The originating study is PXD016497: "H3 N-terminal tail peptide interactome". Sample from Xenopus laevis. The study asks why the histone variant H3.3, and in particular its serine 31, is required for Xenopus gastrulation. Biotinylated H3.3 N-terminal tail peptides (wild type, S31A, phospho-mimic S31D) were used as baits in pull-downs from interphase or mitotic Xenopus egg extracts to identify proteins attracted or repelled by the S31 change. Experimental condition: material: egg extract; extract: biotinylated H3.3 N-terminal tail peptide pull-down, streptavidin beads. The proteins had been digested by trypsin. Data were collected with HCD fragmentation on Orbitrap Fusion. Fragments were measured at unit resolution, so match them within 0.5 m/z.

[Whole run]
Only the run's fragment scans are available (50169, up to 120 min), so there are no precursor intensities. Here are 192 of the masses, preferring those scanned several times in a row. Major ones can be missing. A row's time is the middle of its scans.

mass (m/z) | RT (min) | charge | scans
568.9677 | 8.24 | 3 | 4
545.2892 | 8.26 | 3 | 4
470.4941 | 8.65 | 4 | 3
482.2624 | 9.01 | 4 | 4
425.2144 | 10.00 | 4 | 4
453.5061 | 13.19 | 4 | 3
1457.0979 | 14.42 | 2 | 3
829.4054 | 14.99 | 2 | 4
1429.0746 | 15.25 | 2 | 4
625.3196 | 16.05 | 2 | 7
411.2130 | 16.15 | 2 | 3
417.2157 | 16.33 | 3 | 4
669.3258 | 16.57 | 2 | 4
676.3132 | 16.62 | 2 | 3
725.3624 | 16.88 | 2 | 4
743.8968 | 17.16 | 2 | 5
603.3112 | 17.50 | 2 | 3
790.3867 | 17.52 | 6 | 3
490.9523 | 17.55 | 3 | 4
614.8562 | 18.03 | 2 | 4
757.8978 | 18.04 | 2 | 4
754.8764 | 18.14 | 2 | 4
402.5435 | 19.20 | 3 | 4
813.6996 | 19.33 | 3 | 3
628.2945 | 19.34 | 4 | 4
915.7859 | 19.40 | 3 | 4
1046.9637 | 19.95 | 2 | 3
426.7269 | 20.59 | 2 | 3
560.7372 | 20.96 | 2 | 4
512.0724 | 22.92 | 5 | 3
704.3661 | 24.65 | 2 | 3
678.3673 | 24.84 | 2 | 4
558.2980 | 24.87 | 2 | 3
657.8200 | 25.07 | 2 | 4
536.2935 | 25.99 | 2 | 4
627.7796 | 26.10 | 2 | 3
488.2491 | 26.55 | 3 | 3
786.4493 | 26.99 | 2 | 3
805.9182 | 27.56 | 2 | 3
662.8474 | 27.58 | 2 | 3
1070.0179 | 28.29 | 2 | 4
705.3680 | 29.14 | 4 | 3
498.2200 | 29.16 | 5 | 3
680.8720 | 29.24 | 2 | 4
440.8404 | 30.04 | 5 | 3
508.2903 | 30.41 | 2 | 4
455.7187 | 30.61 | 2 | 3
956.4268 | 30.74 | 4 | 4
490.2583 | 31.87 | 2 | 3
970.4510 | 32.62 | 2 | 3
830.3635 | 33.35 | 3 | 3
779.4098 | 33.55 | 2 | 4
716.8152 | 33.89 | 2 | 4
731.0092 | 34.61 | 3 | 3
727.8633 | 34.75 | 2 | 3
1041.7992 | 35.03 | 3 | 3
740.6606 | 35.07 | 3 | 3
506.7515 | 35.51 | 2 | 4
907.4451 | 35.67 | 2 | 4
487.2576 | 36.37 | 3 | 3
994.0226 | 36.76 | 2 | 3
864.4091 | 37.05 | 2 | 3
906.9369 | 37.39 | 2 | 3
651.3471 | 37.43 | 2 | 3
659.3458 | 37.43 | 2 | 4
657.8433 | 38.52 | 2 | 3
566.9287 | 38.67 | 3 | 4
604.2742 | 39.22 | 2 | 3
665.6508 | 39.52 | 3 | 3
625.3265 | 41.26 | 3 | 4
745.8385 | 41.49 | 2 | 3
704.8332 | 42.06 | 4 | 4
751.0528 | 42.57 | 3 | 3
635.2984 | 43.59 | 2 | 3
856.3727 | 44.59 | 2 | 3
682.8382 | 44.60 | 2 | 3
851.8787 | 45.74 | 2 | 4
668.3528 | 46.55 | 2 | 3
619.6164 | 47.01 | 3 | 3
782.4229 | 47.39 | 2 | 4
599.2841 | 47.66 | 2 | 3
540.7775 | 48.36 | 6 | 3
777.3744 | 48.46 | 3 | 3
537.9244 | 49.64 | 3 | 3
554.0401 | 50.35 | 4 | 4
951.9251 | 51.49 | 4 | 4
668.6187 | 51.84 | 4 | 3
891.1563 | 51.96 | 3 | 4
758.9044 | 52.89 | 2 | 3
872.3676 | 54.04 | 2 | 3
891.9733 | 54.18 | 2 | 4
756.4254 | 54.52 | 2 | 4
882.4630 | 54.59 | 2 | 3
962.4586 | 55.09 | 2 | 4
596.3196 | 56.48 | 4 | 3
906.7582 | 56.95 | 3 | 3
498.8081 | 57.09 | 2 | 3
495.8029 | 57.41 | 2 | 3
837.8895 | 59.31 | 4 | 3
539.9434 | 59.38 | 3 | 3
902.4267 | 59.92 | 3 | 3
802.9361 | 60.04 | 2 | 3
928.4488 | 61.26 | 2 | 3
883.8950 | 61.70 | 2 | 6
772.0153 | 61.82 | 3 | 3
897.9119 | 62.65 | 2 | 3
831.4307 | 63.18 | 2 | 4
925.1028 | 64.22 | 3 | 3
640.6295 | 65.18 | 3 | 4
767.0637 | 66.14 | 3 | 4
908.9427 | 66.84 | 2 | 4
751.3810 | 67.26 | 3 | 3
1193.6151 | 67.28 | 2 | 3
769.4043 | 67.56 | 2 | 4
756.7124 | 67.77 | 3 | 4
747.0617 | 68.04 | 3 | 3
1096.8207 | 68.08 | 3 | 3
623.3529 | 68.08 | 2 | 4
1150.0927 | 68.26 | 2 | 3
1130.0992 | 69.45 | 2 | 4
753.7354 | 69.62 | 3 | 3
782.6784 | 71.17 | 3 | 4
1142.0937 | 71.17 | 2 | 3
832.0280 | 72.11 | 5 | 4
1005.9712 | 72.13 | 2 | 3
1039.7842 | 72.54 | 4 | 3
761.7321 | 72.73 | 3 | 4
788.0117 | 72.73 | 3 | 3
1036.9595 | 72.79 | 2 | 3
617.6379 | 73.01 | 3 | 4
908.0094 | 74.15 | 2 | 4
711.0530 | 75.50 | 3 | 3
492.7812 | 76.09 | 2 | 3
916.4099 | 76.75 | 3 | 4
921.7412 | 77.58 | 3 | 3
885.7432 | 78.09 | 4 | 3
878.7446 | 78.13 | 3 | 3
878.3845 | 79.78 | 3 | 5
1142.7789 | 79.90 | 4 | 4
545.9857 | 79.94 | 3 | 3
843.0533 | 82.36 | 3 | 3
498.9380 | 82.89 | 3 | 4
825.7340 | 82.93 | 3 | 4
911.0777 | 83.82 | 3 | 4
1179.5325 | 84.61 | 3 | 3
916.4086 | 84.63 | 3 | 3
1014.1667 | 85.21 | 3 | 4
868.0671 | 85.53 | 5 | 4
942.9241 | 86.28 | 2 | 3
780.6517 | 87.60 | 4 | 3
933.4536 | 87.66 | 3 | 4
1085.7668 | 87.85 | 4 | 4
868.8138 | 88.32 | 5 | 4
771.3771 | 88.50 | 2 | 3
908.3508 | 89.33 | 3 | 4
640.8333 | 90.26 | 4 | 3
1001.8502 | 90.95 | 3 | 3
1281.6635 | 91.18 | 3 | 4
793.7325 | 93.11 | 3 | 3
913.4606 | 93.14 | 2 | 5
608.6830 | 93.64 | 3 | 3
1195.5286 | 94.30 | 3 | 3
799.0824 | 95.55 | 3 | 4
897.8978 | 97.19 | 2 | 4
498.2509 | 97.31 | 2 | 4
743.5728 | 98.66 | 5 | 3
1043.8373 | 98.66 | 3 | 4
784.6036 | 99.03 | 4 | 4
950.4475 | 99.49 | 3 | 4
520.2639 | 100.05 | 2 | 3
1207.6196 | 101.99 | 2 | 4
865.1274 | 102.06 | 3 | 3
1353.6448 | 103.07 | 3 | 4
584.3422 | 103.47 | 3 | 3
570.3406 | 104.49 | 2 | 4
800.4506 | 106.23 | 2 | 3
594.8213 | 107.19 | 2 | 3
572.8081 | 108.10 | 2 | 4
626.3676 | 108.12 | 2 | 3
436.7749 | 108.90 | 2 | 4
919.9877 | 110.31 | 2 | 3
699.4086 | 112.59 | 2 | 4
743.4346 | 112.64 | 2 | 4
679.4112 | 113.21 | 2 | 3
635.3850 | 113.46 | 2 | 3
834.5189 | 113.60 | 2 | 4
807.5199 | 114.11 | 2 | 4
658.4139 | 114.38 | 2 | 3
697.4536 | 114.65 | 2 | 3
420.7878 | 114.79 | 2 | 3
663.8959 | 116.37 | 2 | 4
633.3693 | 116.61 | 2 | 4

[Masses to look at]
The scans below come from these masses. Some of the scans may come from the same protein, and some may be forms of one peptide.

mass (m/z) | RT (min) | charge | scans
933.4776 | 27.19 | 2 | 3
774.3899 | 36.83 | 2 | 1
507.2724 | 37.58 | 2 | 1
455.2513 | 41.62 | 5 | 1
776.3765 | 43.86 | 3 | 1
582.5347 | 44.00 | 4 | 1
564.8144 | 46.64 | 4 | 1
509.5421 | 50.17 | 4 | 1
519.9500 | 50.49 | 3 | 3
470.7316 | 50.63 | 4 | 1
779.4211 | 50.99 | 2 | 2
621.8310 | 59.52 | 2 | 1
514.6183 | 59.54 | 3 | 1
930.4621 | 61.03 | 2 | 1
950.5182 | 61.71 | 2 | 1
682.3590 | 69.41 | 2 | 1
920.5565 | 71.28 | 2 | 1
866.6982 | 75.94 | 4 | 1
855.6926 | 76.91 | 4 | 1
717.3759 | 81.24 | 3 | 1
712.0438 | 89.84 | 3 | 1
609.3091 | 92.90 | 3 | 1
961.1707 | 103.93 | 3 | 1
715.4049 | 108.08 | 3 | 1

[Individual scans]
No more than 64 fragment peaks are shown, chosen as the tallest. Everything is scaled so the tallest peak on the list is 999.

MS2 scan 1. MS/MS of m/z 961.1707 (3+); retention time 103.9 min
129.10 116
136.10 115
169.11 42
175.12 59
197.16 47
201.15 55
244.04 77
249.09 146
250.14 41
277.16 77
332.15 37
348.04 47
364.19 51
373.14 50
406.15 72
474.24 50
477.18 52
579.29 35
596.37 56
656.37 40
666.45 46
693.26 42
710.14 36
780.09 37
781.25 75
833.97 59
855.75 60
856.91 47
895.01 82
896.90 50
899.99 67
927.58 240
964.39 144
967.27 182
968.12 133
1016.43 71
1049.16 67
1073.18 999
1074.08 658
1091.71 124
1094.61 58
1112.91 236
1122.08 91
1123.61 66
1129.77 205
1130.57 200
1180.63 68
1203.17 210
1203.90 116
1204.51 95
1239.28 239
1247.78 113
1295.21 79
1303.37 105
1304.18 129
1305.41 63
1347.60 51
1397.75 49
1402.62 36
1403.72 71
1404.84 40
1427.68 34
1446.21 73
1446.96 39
Interpreted peaks:
mz,ion
175.12,y1+ +R
332.15,y5++
1402.62,y12+
967.27,y16++
1073.18,y18++ +PD
1129.77,y19++ +L
1203.17,y20++ +F
1303.37,y22++ +EA
277.16,b2+ +LY
406.15,b3+ +E
477.18,b4+ +A
249.09,a2+
136.10,Y immonium
Sequence: LYEAFLPDNFIRPQTDQAVEVFIR
Certainty: probable, 95%
Alternative assignments: none in contention

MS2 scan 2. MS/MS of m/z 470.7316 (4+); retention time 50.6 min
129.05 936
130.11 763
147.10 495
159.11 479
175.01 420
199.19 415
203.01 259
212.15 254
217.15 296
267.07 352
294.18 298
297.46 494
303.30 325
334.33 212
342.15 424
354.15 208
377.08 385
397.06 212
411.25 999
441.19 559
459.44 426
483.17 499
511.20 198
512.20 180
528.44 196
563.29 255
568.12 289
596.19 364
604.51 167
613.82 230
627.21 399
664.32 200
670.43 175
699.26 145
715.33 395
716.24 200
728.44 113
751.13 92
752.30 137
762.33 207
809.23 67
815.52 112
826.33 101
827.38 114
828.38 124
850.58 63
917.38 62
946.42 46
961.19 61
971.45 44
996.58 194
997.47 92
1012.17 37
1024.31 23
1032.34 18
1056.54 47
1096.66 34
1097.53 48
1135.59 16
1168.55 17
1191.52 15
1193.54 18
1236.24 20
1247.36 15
Interpreted peaks:
mz,ion
147.10,y1+ +K
294.18,y2+ +F
441.19,y3+ +M[+15.9949]
728.44,y5+ +TW
815.52,y6+ +S
699.26,y11++
217.15,b2+ +SE
354.15,b3+ +H
483.17,b4+ +E
596.19,b5+ +L
411.25,b7++ +KP
459.44,b8++ +P
129.05,y1-H2O+
627.21,y4+ or b11++
159.11,W immonium
Sequence: SEHELKPPFSTWM[+15.9949]FK
Certainty: secure, 99%
Alternative assignments: none in contention

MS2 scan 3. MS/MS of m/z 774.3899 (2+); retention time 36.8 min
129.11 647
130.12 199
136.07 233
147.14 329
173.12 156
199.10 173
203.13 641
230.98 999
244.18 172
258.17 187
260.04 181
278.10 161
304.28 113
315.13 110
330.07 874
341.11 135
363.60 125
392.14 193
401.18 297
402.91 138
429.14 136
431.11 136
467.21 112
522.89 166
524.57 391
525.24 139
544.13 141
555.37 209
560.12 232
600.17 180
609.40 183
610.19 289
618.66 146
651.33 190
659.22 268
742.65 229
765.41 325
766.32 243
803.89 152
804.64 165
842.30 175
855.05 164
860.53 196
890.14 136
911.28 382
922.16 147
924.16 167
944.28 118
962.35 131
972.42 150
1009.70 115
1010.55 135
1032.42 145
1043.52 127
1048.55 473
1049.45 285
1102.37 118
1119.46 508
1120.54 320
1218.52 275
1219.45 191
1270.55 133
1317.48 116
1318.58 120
Interpreted peaks:
mz,ion
147.14,y1+ +K
278.10,y2+ +M
392.14,y3+ +N
911.28,y7+
1048.55,y8+ +H
524.57,y8++
1119.46,y9+ +A
560.12,y9++
1218.52,y10+ +V
1317.48,y11+ +V
659.22,y11++
230.98,b2+ +MV
330.07,b3+ +V
429.14,b4+ +V
1043.52,b9+
1270.55,b11+ +LN
129.11,y1-H2O+
260.04,y2-H2O+
203.13,a2+
401.18,a4+
765.41,prec-H2O++
136.07,Y immonium
1049.45,y8+ M+1
1120.54,y9+ M+1
1219.45,y10+ M+1
1318.58,y11+ M+1
Sequence: MVVVAHENYLNMK
Certainty: secure, 99%
Alternative assignments: none in contention

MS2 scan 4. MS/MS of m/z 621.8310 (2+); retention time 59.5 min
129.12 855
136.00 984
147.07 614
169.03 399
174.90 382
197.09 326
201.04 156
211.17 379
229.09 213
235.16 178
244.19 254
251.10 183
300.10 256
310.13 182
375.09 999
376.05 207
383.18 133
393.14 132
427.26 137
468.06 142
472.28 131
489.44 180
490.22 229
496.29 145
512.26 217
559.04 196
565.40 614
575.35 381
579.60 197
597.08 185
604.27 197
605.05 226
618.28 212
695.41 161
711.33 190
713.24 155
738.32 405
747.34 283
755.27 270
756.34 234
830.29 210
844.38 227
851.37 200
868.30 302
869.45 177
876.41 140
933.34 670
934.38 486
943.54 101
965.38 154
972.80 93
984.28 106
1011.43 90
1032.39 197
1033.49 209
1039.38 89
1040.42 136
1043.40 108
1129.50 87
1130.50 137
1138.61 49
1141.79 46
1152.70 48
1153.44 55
Interpreted peaks:
mz,ion
147.07,y1+ +K
375.09,y3+ +PM
490.22,y4+ +D
618.28,y5+ +K
747.34,y6+ +E
933.34,y7+ +W
1032.39,y8+ +V
1129.50,y9+ +P
565.40,y9++
211.17,b2+ +LP
310.13,b3+ +V
496.29,b4+ +W
868.30,b7+ +EKD
965.38,b8+ +P
129.12,y1-H2O+
851.37,b7-NH3+
376.05,y3+ M+1
869.45,b7+ M+1
934.38,y7+ M+1
Sequence: LPVWEKDPMK
Certainty: secure, 99%
Alternative assignments: none in contention

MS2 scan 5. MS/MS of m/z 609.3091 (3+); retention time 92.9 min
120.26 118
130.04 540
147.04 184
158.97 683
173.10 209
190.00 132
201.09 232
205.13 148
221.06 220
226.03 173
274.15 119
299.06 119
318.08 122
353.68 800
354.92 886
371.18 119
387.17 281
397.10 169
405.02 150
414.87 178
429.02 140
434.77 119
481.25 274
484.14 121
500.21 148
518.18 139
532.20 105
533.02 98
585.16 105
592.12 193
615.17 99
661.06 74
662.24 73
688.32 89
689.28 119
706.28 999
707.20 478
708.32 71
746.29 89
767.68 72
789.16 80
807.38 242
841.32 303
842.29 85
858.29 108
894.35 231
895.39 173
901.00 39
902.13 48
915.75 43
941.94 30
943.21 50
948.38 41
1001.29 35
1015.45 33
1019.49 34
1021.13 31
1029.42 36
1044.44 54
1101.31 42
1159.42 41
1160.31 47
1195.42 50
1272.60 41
Interpreted peaks:
mz,ion
147.04,y1+ +K
481.25,y4+ +GNY
706.28,y6+ +PQ
353.68,y6++
807.38,y7+ +T
894.35,y8+ +S
1195.42,y10+ +DW
205.13,b2+ +FG
318.08,b3+ +I
405.02,b4+ +S
518.18,b5+ +I
746.29,b7+ +LD
1019.49,b9+ +WS
130.04,y1-NH3+
592.12,y5-NH3+
688.32,y6-H2O+
689.28,y6-NH3+
387.17,b4-H2O+
500.21,b5-H2O+
158.97,W immonium
707.20,y6+ M+1
Sequence: FGISILDWSTPQGNYK
Certainty: secure, 99%
Alternative assignments: none in contention

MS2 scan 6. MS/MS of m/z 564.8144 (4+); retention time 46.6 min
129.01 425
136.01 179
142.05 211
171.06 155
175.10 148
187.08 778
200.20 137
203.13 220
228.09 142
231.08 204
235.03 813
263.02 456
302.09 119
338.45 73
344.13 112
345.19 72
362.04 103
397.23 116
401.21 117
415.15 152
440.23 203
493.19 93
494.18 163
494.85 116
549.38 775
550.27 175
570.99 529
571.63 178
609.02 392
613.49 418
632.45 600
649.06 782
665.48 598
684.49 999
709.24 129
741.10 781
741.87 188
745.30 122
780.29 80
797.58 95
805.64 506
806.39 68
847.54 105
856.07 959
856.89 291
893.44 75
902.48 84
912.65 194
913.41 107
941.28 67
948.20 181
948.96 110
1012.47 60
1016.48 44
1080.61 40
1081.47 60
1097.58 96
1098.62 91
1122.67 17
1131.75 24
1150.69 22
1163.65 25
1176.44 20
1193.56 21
Interpreted peaks:
mz,ion
175.10,y1+ +R
401.21,y3+ +PE
1097.58,y9+
549.38,y9++
613.49,y10++ +K
649.06,y11++ +A
684.49,y12++ +A
741.10,y13++ +L
805.64,y14++ +E
856.07,y15++ +T
570.99,y15+++
912.65,y16++ +I
609.02,y16+++
948.20,y17++ +A
632.45,y17+++
665.48,y18+++ +V
709.24,y19+++ +M
263.02,b2+ +MM
362.04,b3+ +V
1080.61,y9-NH3+
344.13,b3-H2O+
415.15,b4-H2O+
235.03,a2+
Sequence: MMVAITELAAKPAKFPRPER
Certainty: secure, 99%
Alternative assignments: none in contention

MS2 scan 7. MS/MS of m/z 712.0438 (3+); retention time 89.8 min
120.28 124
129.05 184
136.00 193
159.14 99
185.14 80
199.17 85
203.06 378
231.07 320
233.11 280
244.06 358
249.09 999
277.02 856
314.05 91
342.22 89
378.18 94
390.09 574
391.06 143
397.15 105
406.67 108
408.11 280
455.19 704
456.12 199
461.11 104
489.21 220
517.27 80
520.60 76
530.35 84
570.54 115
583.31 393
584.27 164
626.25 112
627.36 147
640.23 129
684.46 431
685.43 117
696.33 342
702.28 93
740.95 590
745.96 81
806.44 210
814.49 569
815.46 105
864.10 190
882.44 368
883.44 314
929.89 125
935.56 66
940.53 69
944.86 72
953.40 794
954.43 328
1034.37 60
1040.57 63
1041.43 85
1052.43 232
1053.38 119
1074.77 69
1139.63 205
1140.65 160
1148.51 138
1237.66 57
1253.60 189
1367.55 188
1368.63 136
Interpreted peaks:
mz,ion
244.06,y2+ +PK
455.19,y4+ +PN
583.31,y5+ +K
696.33,y6+ +L
882.44,y7+ +W
953.40,y8+ +A
1052.43,y9+ +V
1139.63,y10+ +S
1253.60,y11+ +N
627.36,y11++
1367.55,y12+ +N
684.46,y12++
740.95,y13++ +L
814.49,y14++ +F
864.10,y15++ +V
929.89,y16++ +M
277.02,b2+ +EF
408.11,b3+ +M
129.05,y1-H2O+
935.56,y8-H2O+
390.09,b3-H2O+
249.09,a2+
626.25,a5+
570.54,y10++ or y15-H2O+++
159.14,W immonium
391.06,b3-H2O+ M+1
456.12,y4+ M+1
584.27,y5+ M+1
954.43,y8+ M+1
1053.38,y9+ M+1
1140.65,y10+ M+1
1368.63,y12+ M+1
Sequence: EFMVFLNNSVAWLKPNPK
Certainty: secure, 99%
Alternative assignments: none in contention

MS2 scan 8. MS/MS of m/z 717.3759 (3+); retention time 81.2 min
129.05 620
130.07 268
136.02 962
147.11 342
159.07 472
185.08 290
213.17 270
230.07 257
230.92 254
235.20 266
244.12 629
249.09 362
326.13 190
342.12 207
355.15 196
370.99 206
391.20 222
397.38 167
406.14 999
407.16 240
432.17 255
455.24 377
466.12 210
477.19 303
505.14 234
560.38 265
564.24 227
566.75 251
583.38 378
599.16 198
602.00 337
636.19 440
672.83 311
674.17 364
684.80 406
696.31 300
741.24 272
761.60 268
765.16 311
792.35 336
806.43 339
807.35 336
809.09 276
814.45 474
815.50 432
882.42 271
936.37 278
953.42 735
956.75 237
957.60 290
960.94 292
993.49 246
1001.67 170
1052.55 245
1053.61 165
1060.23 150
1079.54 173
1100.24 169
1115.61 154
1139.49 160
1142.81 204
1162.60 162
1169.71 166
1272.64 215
Relative to scan 7, the neutral mass is about 16.00 Da heavier. Shared peaks include that scan's y6+, y7+, y8+, y9+, y10+, y12++, y13++ and y14++.
Interpreted peaks:
mz,ion
147.11,y1+ +K
244.12,y2+ +P
455.24,y4+ +PN
583.38,y5+ +K
696.31,y6+ +L
882.42,y7+ +W
953.42,y8+ +A
1052.55,y9+ +V
1139.49,y10+ +S
684.80,y12++ +NN
741.24,y13++ +L
814.45,y14++ +F
599.16,b10++
129.05,y1-H2O+
406.14,b3-H2O+
505.14,b4-H2O+
249.09,a2+
993.49,b17-H2O++ or b8-H2O+
159.07,W immonium
407.16,b3-H2O+ M+1
1053.61,y9+ M+1
Sequence: EFM[+15.9949]VFLNNSVAWLKPNPK
Certainty: secure, 99%
Alternative assignments: none in contention

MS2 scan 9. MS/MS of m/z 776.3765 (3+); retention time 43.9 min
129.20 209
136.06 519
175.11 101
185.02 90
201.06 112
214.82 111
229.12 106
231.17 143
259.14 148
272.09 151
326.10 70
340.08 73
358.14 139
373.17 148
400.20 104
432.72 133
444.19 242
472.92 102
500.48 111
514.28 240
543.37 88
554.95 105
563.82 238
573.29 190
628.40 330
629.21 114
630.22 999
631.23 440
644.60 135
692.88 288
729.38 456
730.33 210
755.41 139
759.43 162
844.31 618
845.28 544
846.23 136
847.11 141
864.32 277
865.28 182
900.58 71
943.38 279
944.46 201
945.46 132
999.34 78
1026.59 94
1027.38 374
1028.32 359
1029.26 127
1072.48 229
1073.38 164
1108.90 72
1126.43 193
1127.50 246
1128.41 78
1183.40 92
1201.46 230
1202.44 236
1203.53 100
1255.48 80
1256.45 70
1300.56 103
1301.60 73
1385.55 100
Interpreted peaks:
mz,ion
175.11,y1+ +R
272.09,y2+ +P
373.17,y3+ +T
444.19,y4+ +A
573.29,y5+ +E
630.22,y6+ +G
729.38,y7+ +V
844.31,y8+ +D
943.38,y9+ +V
1072.48,y10+ +E
1201.46,y11+ +E
1300.56,y12+ +V
864.32,b8+
432.72,b8++
1027.38,b9+ +Y
514.28,b9++
1126.43,b10+ +V
563.82,b10++
1255.48,b11+ +E
628.40,b11++
692.88,b12++ +E
999.34,a9+
136.06,Y immonium
631.23,y6+ M+1
730.33,y7+ M+1
865.28,b8+ M+1
944.46,y9+ M+1
1073.38,y10+ M+1
1256.45,b11+ M+1
1301.60,y12+ M+1
Sequence: KHPDADSLYVEEVDVGEATPR
Certainty: secure, 99%
Alternative assignments: none in contention

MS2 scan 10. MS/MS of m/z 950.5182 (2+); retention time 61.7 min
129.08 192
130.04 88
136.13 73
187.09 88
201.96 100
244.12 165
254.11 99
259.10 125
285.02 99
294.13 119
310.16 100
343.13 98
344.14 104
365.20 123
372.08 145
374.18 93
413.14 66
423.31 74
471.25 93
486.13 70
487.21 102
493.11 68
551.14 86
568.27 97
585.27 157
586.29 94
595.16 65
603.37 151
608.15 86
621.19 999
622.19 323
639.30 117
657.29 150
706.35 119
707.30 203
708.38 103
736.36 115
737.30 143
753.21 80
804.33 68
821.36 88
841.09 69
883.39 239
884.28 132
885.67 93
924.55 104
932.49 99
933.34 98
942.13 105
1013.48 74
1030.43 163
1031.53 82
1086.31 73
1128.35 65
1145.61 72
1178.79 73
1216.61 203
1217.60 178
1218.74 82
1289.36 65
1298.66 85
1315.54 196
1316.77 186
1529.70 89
Interpreted peaks:
mz,ion
374.18,y3+ +LNK
487.21,y4+ +I
883.39,y8+
1030.43,y9+ +F
1145.61,y10+ +D
1216.61,y11+ +A
1315.54,y12+ +V
821.36,y15++ +LNV
201.96,b2+ +NS
259.10,b3+ +G
372.08,b4+ +L
486.13,b5+ +N
585.27,b6+ +V
129.08,y1-H2O+
244.12,y2-NH3+
1013.48,y9-NH3+
1128.35,y10-NH3+
1298.66,y12-NH3+
841.09,y16-H2O++
568.27,b6-NH3+
737.30,b8-H2O+
344.14,a4+
884.28,y8+ M+1
1031.53,y9+ M+1
1217.60,y11+ M+1
Sequence: NSGLNVVADFPGNKILNK
Certainty: secure, 99%
Alternative assignments: none in contention

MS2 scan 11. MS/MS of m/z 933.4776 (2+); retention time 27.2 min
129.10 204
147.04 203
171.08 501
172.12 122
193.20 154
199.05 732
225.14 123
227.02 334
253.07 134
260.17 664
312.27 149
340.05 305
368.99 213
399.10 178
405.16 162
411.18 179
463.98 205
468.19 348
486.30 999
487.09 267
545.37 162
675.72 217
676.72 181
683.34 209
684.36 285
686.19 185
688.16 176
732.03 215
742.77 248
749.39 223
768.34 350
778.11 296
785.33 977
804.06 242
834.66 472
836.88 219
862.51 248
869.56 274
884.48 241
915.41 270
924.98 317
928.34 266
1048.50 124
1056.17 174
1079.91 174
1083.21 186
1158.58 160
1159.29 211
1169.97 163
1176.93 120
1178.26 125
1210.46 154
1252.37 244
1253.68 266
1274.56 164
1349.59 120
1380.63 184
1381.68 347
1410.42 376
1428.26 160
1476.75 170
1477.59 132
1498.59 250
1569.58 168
Interpreted peaks:
mz,ion
147.04,y1+ +K
260.17,y2+ +L
486.30,y4+ +PE
1158.58,y9+
1410.42,y11+ +HD
749.39,y12++ +S
785.33,y13++ +A
834.66,y14++ +V
199.05,b2+ +VV
368.99,b4+ +VA
545.37,b10++
1252.37,b11+ +Y
1380.63,b12+ +K
804.06,b14++ +PE
129.10,y1-H2O+
468.19,y4-H2O+
171.08,a2+
Sequence: VVVASHDSYMYKPELK
Certainty: secure, 99%
Alternative assignments: none in contention

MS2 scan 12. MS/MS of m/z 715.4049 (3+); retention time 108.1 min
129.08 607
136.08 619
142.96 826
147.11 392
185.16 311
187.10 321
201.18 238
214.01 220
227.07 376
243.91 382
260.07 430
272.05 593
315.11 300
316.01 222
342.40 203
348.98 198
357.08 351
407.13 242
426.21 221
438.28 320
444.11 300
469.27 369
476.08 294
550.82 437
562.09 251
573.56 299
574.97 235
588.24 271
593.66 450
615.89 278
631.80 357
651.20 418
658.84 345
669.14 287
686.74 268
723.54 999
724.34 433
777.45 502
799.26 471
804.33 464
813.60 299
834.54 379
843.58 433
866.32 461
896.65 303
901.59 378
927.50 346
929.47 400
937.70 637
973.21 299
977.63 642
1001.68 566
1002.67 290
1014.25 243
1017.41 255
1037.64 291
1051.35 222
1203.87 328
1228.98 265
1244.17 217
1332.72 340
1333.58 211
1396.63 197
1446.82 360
Interpreted peaks:
mz,ion
147.11,y1+ +K
260.07,y2+ +L
187.10,y3++ +L
444.11,y4+ +A
799.26,y7+ +QQV
927.50,y8+ +K
1332.72,y11+ +EYL
723.54,y12++ +I
901.59,y15++ +DQI
1001.68,y17++ +EA
142.96,b2+ +AA
272.05,b3+ +E
129.08,y1-H2O+
426.21,y4-H2O+
136.08,Y immonium
1333.58,y11+ M+1
Sequence: AAEADQIIEYLKQQVALLK
Certainty: secure, 99%
Alternative assignments: none in contention

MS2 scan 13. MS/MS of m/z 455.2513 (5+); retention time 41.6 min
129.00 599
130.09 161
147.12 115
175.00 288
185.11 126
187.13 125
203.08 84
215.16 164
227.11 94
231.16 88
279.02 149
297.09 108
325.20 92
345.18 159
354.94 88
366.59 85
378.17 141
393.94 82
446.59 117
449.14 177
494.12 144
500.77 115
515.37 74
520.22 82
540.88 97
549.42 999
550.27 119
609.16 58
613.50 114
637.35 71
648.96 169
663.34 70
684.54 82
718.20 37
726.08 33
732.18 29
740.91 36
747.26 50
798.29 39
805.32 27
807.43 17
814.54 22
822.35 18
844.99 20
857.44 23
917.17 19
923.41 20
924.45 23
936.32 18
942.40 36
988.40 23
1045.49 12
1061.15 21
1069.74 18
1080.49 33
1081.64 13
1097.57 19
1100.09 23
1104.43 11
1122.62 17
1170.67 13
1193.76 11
Compared with scan 6, the neutral mass is about 15.99 Da heavier. The peaks in common include that scan's y1+, y9+, y9++, y10++, y11++, y12++, y13++ and y14++. Moved by the same mass: that scan's b2+ to 279.02, b3+ to 378.17.
Interpreted peaks:
mz,ion
175.00,y1+ +R
500.77,y8++
1097.57,y9+ +P
549.42,y9++
613.50,y10++ +K
648.96,y11++ +A
684.54,y12++ +A
740.91,y13++ +L
805.32,y14++ +E
279.02,b2+ +M[+15.9949]M
378.17,b3+ +V
449.14,b4+ +A
663.34,b6+ +IT
1080.49,y9-NH3+
515.37,b10-H2O++
1081.64,y9-NH3+ M+1
Sequence: M[+15.9949]MVAITELAAKPAKFPRPER
Certainty: favoured, 70%
Alternative assignments: MM[+15.9949]VAITELAAKPAKFPRPER, outside chance, 30%

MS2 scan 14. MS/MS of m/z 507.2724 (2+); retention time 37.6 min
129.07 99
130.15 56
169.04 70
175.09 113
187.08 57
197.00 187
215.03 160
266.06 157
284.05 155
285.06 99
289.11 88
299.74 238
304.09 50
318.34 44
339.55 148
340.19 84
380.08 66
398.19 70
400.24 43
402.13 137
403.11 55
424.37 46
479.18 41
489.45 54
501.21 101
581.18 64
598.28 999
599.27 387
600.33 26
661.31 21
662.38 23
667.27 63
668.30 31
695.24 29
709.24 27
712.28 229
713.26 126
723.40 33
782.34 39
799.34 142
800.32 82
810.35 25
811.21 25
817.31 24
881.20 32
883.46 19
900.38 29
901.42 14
Interpreted peaks:
mz,ion
175.09,y1+ +R
289.11,y2+ +N
402.13,y3+ +L
501.21,y4+ +V
598.28,y5+ +P
299.74,y5++
712.28,y6+ +N
799.34,y7+ +S
400.24,y7++
900.38,y8+ +T
215.03,b2+ +[+42.0106]-AT
581.18,y5-NH3+
695.24,y6-NH3+
782.34,y7-NH3+
883.46,y8-NH3+
197.00,b2-H2O+
284.05,b3-H2O+
398.19,b4-H2O+
187.08,a2+
599.27,y5+ M+1
713.26,y6+ M+1
800.32,y7+ M+1
901.42,y8+ M+1
Sequence: [+42.0106]-ATSNPVLNR
Certainty: secure, 99%
Alternative assignments: none in contention

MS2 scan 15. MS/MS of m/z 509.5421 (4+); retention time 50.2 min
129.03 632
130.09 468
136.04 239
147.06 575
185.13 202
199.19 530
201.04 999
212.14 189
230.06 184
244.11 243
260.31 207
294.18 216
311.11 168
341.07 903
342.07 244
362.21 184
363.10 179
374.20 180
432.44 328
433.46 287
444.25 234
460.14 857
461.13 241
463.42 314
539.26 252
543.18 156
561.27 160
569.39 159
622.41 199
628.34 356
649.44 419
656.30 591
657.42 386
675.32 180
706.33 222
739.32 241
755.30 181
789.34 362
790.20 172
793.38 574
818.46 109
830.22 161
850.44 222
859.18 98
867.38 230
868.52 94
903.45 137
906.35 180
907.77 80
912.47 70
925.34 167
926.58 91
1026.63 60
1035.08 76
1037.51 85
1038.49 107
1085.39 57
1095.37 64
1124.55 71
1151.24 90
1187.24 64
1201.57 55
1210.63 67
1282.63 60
Interpreted peaks: none made
Sequence: no peptide assigned

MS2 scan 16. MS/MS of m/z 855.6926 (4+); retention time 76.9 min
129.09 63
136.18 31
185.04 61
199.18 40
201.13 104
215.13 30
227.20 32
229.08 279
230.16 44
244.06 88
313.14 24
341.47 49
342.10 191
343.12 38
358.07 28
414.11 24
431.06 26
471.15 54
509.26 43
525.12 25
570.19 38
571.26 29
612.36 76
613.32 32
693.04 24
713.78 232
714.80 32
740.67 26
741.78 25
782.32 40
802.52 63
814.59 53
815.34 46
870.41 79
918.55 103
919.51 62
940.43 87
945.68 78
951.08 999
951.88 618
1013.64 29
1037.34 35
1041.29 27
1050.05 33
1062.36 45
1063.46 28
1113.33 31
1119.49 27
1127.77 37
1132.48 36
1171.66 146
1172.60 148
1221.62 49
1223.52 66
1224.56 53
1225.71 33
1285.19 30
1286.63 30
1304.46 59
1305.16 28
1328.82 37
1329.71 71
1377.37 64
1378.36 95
Interpreted peaks:
mz,ion
244.06,y2+ +PK
358.07,y3+ +N
471.15,y4+ +L
940.43,y8+
1223.52,y11+ +PGE
612.36,y11++
1171.66,y21++
1285.19,y24++ +GAV
1328.82,y25++ +S
918.55,y26+++ +P
951.08,y27+++ +P
229.08,b2+ +VE
342.10,b3+ +I
570.19,b5+ +LD
129.09,y1-H2O+
201.13,a2+
1224.56,y11+ M+1
Sequence: VEILDPPSGAVPGDRITFQGFPGEPDKELNPK
Certainty: probable, 90%
Alternative assignments: none in contention

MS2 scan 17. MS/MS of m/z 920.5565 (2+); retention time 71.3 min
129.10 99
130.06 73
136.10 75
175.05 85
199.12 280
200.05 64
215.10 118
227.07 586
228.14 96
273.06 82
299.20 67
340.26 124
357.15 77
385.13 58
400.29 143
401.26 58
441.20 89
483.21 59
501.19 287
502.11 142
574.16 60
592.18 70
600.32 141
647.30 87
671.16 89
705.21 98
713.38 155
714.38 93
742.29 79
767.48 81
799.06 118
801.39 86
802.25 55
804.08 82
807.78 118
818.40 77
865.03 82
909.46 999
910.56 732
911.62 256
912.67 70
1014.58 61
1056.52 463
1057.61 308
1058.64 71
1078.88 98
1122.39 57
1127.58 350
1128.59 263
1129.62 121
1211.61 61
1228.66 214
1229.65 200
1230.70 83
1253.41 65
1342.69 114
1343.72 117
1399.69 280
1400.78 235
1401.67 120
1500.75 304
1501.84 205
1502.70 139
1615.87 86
Interpreted peaks:
mz,ion
400.29,y3+ +PRK
501.19,y4+ +T
600.32,y5+ +V
909.46,y8+ +PVL
1056.52,y9+ +F
1127.58,y10+ +A
1228.66,y11+ +T
1342.69,y12+ +N
1399.69,y13+ +G
1500.75,y14+ +T
227.07,b2+ +LL
340.26,b3+ +I
441.20,b4+ +T
129.10,y1-H2O+
483.21,y4-H2O+
1211.61,y11-NH3+
199.12,a2+
713.38,y6+ or b7+
910.56,y8+ M+1
1057.61,y9+ M+1
1128.59,y10+ M+1
1229.65,y11+ M+1
1343.72,y12+ M+1
1400.78,y13+ M+1
1501.84,y14+ M+1
Sequence: LLITGNTAFPVLVTPRK
Certainty: secure, 99%
Alternative assignments: none in contention

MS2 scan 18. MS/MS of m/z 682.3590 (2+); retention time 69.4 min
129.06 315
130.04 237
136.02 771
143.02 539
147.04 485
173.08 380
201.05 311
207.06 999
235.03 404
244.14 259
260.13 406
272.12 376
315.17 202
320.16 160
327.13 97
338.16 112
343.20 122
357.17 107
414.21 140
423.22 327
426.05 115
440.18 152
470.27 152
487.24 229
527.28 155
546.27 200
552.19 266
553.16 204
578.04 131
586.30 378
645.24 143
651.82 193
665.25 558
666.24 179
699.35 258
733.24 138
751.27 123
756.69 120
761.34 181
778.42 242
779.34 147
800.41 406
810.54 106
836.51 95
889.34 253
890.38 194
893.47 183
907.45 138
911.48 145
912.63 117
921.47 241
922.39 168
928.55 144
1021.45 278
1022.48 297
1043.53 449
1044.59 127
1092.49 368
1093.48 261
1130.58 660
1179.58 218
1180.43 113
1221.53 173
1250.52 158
Relative to scan 12, the neutral mass is about 780.49 Da lighter. The peaks in common include scan 12's b2+, b3+, y1+ and y2+. Shifted by that mass: scan 12's y11+ to 552.19 (y4+ here).
Interpreted peaks:
mz,ion
147.04,y1+ +K
260.13,y2+ +L
423.22,y3+ +Y
552.19,y4+ +E
665.25,y5+ +I
778.42,y6+ +I
1021.45,y8+ +DQ
1092.49,y9+ +A
1221.53,y10+ +E
143.02,b2+ +AA
272.12,b3+ +E
343.20,b4+ +A
586.30,b6+ +DQ
699.35,b7+ +I
129.06,y1-H2O+
761.34,y6-NH3+
440.18,b5-H2O+
244.14,a3+
315.17,a4+
136.02,Y immonium
666.24,y5+ M+1
779.34,y6+ M+1
1093.48,y9+ M+1
Sequence: AAEADQIIEYLK
Certainty: secure, 99%
Alternative assignments: none in contention

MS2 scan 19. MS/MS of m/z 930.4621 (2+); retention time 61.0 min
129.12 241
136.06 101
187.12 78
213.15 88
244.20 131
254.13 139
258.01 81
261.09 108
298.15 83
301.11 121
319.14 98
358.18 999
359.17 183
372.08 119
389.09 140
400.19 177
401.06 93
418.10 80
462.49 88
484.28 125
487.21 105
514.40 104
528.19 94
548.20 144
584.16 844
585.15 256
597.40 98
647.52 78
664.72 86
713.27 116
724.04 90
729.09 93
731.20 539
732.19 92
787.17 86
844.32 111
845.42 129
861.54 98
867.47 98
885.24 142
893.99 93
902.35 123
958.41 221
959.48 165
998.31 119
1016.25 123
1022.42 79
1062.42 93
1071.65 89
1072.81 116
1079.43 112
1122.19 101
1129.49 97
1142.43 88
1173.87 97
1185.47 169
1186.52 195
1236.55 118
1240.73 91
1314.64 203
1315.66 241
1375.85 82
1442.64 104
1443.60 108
Interpreted peaks:
mz,ion
261.09,y3+ +GGK
358.18,y4+ +P
487.21,y5+ +E
584.16,y6+ +P
731.20,y7+ +F
844.32,y8+ +L
958.41,y9+ +N
1071.65,y10+ +L
1185.47,y11+ +N
1314.64,y12+ +E
1442.64,y13+ +Q
319.14,b4+
418.10,b5+ +V
902.35,b9+
1016.25,b10+ +N
1129.49,b11+ +L
129.12,y1-H2O+
187.12,y2-NH3+
301.11,b4-H2O+
400.19,b5-H2O+
528.19,b6-H2O+
885.24,b9-NH3+
998.31,b10-H2O+
359.17,y4+ M+1
585.15,y6+ M+1
732.19,y7+ M+1
959.48,y9+ M+1
1443.60,y13+ M+1
Sequence: SSGSVQENLNLFPEPGGK
Certainty: secure, 99%
Alternative assignments: none in contention

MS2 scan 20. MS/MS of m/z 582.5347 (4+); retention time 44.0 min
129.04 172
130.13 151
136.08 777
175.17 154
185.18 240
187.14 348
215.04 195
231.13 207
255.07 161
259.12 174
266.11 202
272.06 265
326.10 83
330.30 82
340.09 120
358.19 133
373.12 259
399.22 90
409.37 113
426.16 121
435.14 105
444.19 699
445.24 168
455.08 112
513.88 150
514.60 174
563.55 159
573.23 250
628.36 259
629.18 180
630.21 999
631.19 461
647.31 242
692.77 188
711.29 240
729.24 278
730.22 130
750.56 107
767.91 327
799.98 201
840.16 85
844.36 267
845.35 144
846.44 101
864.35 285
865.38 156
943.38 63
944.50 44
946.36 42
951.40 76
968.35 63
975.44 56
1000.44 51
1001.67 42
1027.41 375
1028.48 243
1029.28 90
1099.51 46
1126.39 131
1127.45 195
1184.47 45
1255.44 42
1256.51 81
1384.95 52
Same neutral mass as scan 9, at another charge and at about the same time. Recurring here: scan 9's y2+, y3+, y4+, y5+, y6+, y7+, y8+ and y9+.
Interpreted peaks:
mz,ion
175.17,y1+ +R
272.06,y2+ +P
373.12,y3+ +T
187.14,y3++
444.19,y4+ +A
573.23,y5+ +E
630.21,y6+ +G
729.24,y7+ +V
844.36,y8+ +D
943.38,y9+ +V
266.11,b2+ +KH
864.35,b8+
1027.41,b9+ +Y
1126.39,b10+ +V
1255.44,b11+ +E
628.36,b11++
692.77,b12++ +E
799.98,b14++ +VD
255.07,y2-NH3+
426.16,y4-H2O+
711.29,y7-H2O+
1184.47,y11-NH3+
647.31,b6-NH3+
136.08,Y immonium
445.24,y4+ M+1
631.19,y6+ M+1
730.22,y7+ M+1
845.35,y8+ M+1
865.38,b8+ M+1
944.50,y9+ M+1
Sequence: KHPDADSLYVEEVDVGEATPR
Certainty: secure, 99%
Alternative assignments: none in contention

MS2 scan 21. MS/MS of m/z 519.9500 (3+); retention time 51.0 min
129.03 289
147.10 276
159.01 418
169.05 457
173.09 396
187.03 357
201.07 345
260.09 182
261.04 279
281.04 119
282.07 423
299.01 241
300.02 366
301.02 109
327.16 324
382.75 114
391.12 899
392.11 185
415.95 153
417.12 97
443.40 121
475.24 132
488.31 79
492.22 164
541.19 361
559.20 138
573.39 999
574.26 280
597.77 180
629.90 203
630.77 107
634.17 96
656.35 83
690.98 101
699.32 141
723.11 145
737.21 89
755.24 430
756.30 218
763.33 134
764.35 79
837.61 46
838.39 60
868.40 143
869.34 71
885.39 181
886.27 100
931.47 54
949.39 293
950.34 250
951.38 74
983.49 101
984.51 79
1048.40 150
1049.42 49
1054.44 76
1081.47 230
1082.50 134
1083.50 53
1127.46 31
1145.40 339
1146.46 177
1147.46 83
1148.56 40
Interpreted peaks:
mz,ion
147.10,y1+ +K
391.12,y3+ +PM[+15.9949]
634.17,y5+ +KD
763.33,y6+ +E
949.39,y7+ +W
475.24,y7++
1048.40,y8+ +V
1145.40,y9+ +P
573.39,y9++
629.90,y10++ +L
723.11,y12++ +SV
201.07,b2+ +LS
300.02,b3+ +V
129.03,y1-H2O+
931.47,y7-H2O+
1127.46,y9-H2O+
282.07,b3-H2O+
492.22,b5-H2O+
173.09,a2+
159.01,W immonium
392.11,y3+ M+1
764.35,y6+ M+1
1049.42,y8+ M+1
1146.46,y9+ M+1
Sequence: LSVLPVWEKDPM[+15.9949]K
Certainty: secure, 99%
Alternative assignments: none in contention

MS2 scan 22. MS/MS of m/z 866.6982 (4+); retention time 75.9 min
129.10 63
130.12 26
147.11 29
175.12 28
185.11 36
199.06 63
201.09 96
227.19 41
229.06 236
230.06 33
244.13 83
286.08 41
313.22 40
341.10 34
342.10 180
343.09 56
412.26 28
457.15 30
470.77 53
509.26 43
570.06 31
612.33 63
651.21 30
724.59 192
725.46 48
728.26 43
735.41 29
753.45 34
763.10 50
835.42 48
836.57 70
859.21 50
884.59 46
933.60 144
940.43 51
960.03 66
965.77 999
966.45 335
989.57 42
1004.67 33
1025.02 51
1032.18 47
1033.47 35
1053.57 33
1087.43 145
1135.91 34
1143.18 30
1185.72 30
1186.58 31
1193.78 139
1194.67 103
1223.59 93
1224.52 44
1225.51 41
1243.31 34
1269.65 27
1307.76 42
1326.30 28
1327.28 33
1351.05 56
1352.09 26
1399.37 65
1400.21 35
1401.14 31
Interpreted peaks:
mz,ion
147.11,y1+ +K
244.13,y2+ +P
940.43,y8+
470.77,y8++
1223.59,y11+ +PGE
612.33,y11++
1193.78,y21++
1243.31,y22++ +V
1399.37,y26++
965.77,y27+++ +P
229.06,b2+ +VE
342.10,b3+ +I
129.10,y1-H2O+
341.10,y3-NH3+
1269.65,y23-H2O++
201.09,a2+
1224.52,y11+ M+1
Sequence: VEILDPPSGAVPGDRITFQTFPGEPDKELNPK
Certainty: probable, 90%
Alternative assignments: none in contention

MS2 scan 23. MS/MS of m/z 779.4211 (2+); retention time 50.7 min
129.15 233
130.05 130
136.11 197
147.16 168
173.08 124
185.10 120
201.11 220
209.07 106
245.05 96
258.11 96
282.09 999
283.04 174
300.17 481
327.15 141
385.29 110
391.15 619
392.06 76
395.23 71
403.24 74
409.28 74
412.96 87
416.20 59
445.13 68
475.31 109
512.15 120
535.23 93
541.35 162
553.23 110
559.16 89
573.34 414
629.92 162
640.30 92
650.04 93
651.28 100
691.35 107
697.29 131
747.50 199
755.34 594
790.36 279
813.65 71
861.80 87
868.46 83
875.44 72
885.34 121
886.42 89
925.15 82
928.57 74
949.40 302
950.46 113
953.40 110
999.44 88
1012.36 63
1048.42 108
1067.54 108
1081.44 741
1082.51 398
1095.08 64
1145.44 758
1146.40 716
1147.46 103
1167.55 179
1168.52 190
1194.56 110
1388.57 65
The same neutral mass as scan 21, at another charge and at about the same time. Shared peaks include scan 21's y1+, y3+, y7+, y7++, y8+, y9+, y9++ and y10++.
Interpreted peaks:
mz,ion
147.16,y1+ +K
391.15,y3+ +PM[+15.9949]
949.40,y7+
475.31,y7++
1048.42,y8+ +V
1145.44,y9+ +P
573.34,y9++
629.92,y10++ +L
201.11,b2+ +LS
300.17,b3+ +V
1167.55,b10+
129.15,y1-H2O+
282.09,b3-H2O+
395.23,b4-H2O+
173.08,a2+
385.29,a4+
392.06,y3+ M+1
950.46,y7+ M+1
Sequence: LSVLPVWEKDPM[+15.9949]K
Certainty: secure, 99%
Alternative assignments: none in contention

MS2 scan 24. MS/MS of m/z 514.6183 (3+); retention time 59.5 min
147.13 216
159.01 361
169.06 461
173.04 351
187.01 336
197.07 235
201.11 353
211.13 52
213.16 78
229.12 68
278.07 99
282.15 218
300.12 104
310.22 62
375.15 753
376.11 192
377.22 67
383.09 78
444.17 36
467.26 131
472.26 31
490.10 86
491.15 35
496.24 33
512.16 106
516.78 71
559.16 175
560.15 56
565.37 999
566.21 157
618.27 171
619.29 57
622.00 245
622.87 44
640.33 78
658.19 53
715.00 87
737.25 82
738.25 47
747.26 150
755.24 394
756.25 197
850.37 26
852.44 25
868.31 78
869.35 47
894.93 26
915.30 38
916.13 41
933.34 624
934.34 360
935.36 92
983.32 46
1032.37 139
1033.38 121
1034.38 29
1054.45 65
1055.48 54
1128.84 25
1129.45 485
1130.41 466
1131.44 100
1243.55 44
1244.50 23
Against scan 23, the neutral mass is about 15.99 Da lighter. Recurring here: scan 23's b2+, b3+ and y1+. Moved by the same mass, divided by the ion's charge: that scan's y3+ to 375.15, y7+ to 933.34, y7++ to 467.26, y8+ to 1032.37, y9+ to 1129.45.
Interpreted peaks:
mz,ion
147.13,y1+ +K
278.07,y2+ +M
375.15,y3+ +P
490.10,y4+ +D
618.27,y5+ +K
747.26,y6+ +E
933.34,y7+ +W
467.26,y7++
1032.37,y8+ +V
516.78,y8++
1129.45,y9+ +P
565.37,y9++
622.00,y10++ +L
715.00,y12++ +SV
201.11,b2+ +LS
300.12,b3+ +V
282.15,b3-H2O+
173.04,a2+
159.01,W immonium
376.11,y3+ M+1
491.15,y4+ M+1
619.29,y5+ M+1
934.34,y7+ M+1
Sequence: LSVLPVWEKDPMK
Certainty: secure, 99%
Alternative assignments: none in contention

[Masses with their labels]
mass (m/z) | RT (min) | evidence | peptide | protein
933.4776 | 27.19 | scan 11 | VVVASHDSYMYKPELK | TRPM8 channel-associated factor homolog (A0A1L8GZZ1)
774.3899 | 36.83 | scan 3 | MVVVAHENYLNMK | TRPM8 channel-associated factor homolog (A0A1L8GZZ1)
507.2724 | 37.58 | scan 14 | [+42.0106]-ATSNPVLNR | aimp1.S
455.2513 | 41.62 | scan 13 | M[+15.9949]MVAITELAAKPAKFPRPER (site uncertain) | TRPM8 channel-associated factor homolog (A0A1L8GZZ1)
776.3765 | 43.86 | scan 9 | KHPDADSLYVEEVDVGEATPR | aimp1.S
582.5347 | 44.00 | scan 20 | KHPDADSLYVEEVDVGEATPR | aimp1.S
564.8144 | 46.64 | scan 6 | MMVAITELAAKPAKFPRPER | TRPM8 channel-associated factor homolog (A0A1L8GZZ1)
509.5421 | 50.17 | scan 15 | not assigned | -
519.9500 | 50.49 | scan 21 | LSVLPVWEKDPM[+15.9949]K | TRPM8 channel-associated factor homolog (A0A1L8GZZ1)
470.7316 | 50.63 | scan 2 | SEHELKPPFSTWM[+15.9949]FK | TRPM8 channel-associated factor homolog (A0A1L8GZZ1)
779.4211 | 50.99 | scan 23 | LSVLPVWEKDPM[+15.9949]K | TRPM8 channel-associated factor homolog (A0A1L8GZZ1)
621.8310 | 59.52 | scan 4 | LPVWEKDPMK | TRPM8 channel-associated factor homolog (A0A1L8GZZ1)
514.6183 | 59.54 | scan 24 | LSVLPVWEKDPMK | TRPM8 channel-associated factor homolog (A0A1L8GZZ1)
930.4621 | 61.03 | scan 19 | SSGSVQENLNLFPEPGGK | a variant or close relative of LOC733260 protein (Q4V7N9)
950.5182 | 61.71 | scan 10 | NSGLNVVADFPGNKILNK | TRPM8 channel-associated factor homolog (A0A1L8GZZ1)
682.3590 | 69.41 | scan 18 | AAEADQIIEYLK | aimp1.S
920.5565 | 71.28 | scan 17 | LLITGNTAFPVLVTPRK | TRPM8 channel-associated factor homolog (A0A1L8GZZ1)
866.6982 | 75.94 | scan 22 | VEILDPPSGAVPGDRITFQTFPGEPDKELNPK | a variant or close relative of aimp1.S
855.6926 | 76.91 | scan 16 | VEILDPPSGAVPGDRITFQGFPGEPDKELNPK | aimp1.S
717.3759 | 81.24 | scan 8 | EFM[+15.9949]VFLNNSVAWLKPNPK | TRPM8 channel-associated factor homolog (A0A1L8GZZ1)
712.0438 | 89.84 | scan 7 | EFMVFLNNSVAWLKPNPK | TRPM8 channel-associated factor homolog (A0A1L8GZZ1)
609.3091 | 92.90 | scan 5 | FGISILDWSTPQGNYK | TRPM8 channel-associated factor homolog (A0A1L8GZZ1)
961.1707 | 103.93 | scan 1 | LYEAFLPDNFIRPQTDQAVEVFIR | LOC733260 protein (Q4V7N9)
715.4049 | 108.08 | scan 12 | AAEADQIIEYLKQQVALLK | aimp1.S

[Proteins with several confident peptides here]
- Scans 1 and 19: 2 peptides of LOC733260 protein (LOC733260, Q4V7N9) or of its close relatives.
- Scans 2, 3, 4, 5, 6, 7, 8, 10, 11, 13, 17, 21, 23 and 24: 10 peptides of TRPM8 channel-associated factor homolog (LOC108711268, A0A1L8GZZ1). These scans cover residues 28-44, 58-88, 263-278, 364-397, 423-437, 678-697 and 884-896 of its 904 residues.
- Scans 9, 12, 14, 16, 18, 20 and 22: 6 peptides of Aminoacyl tRNA synthetase complex-interacting multifunctional protein 1 S homeolog isoform X1 (aimp1.S, A0A8J0TR51) or of its close relatives.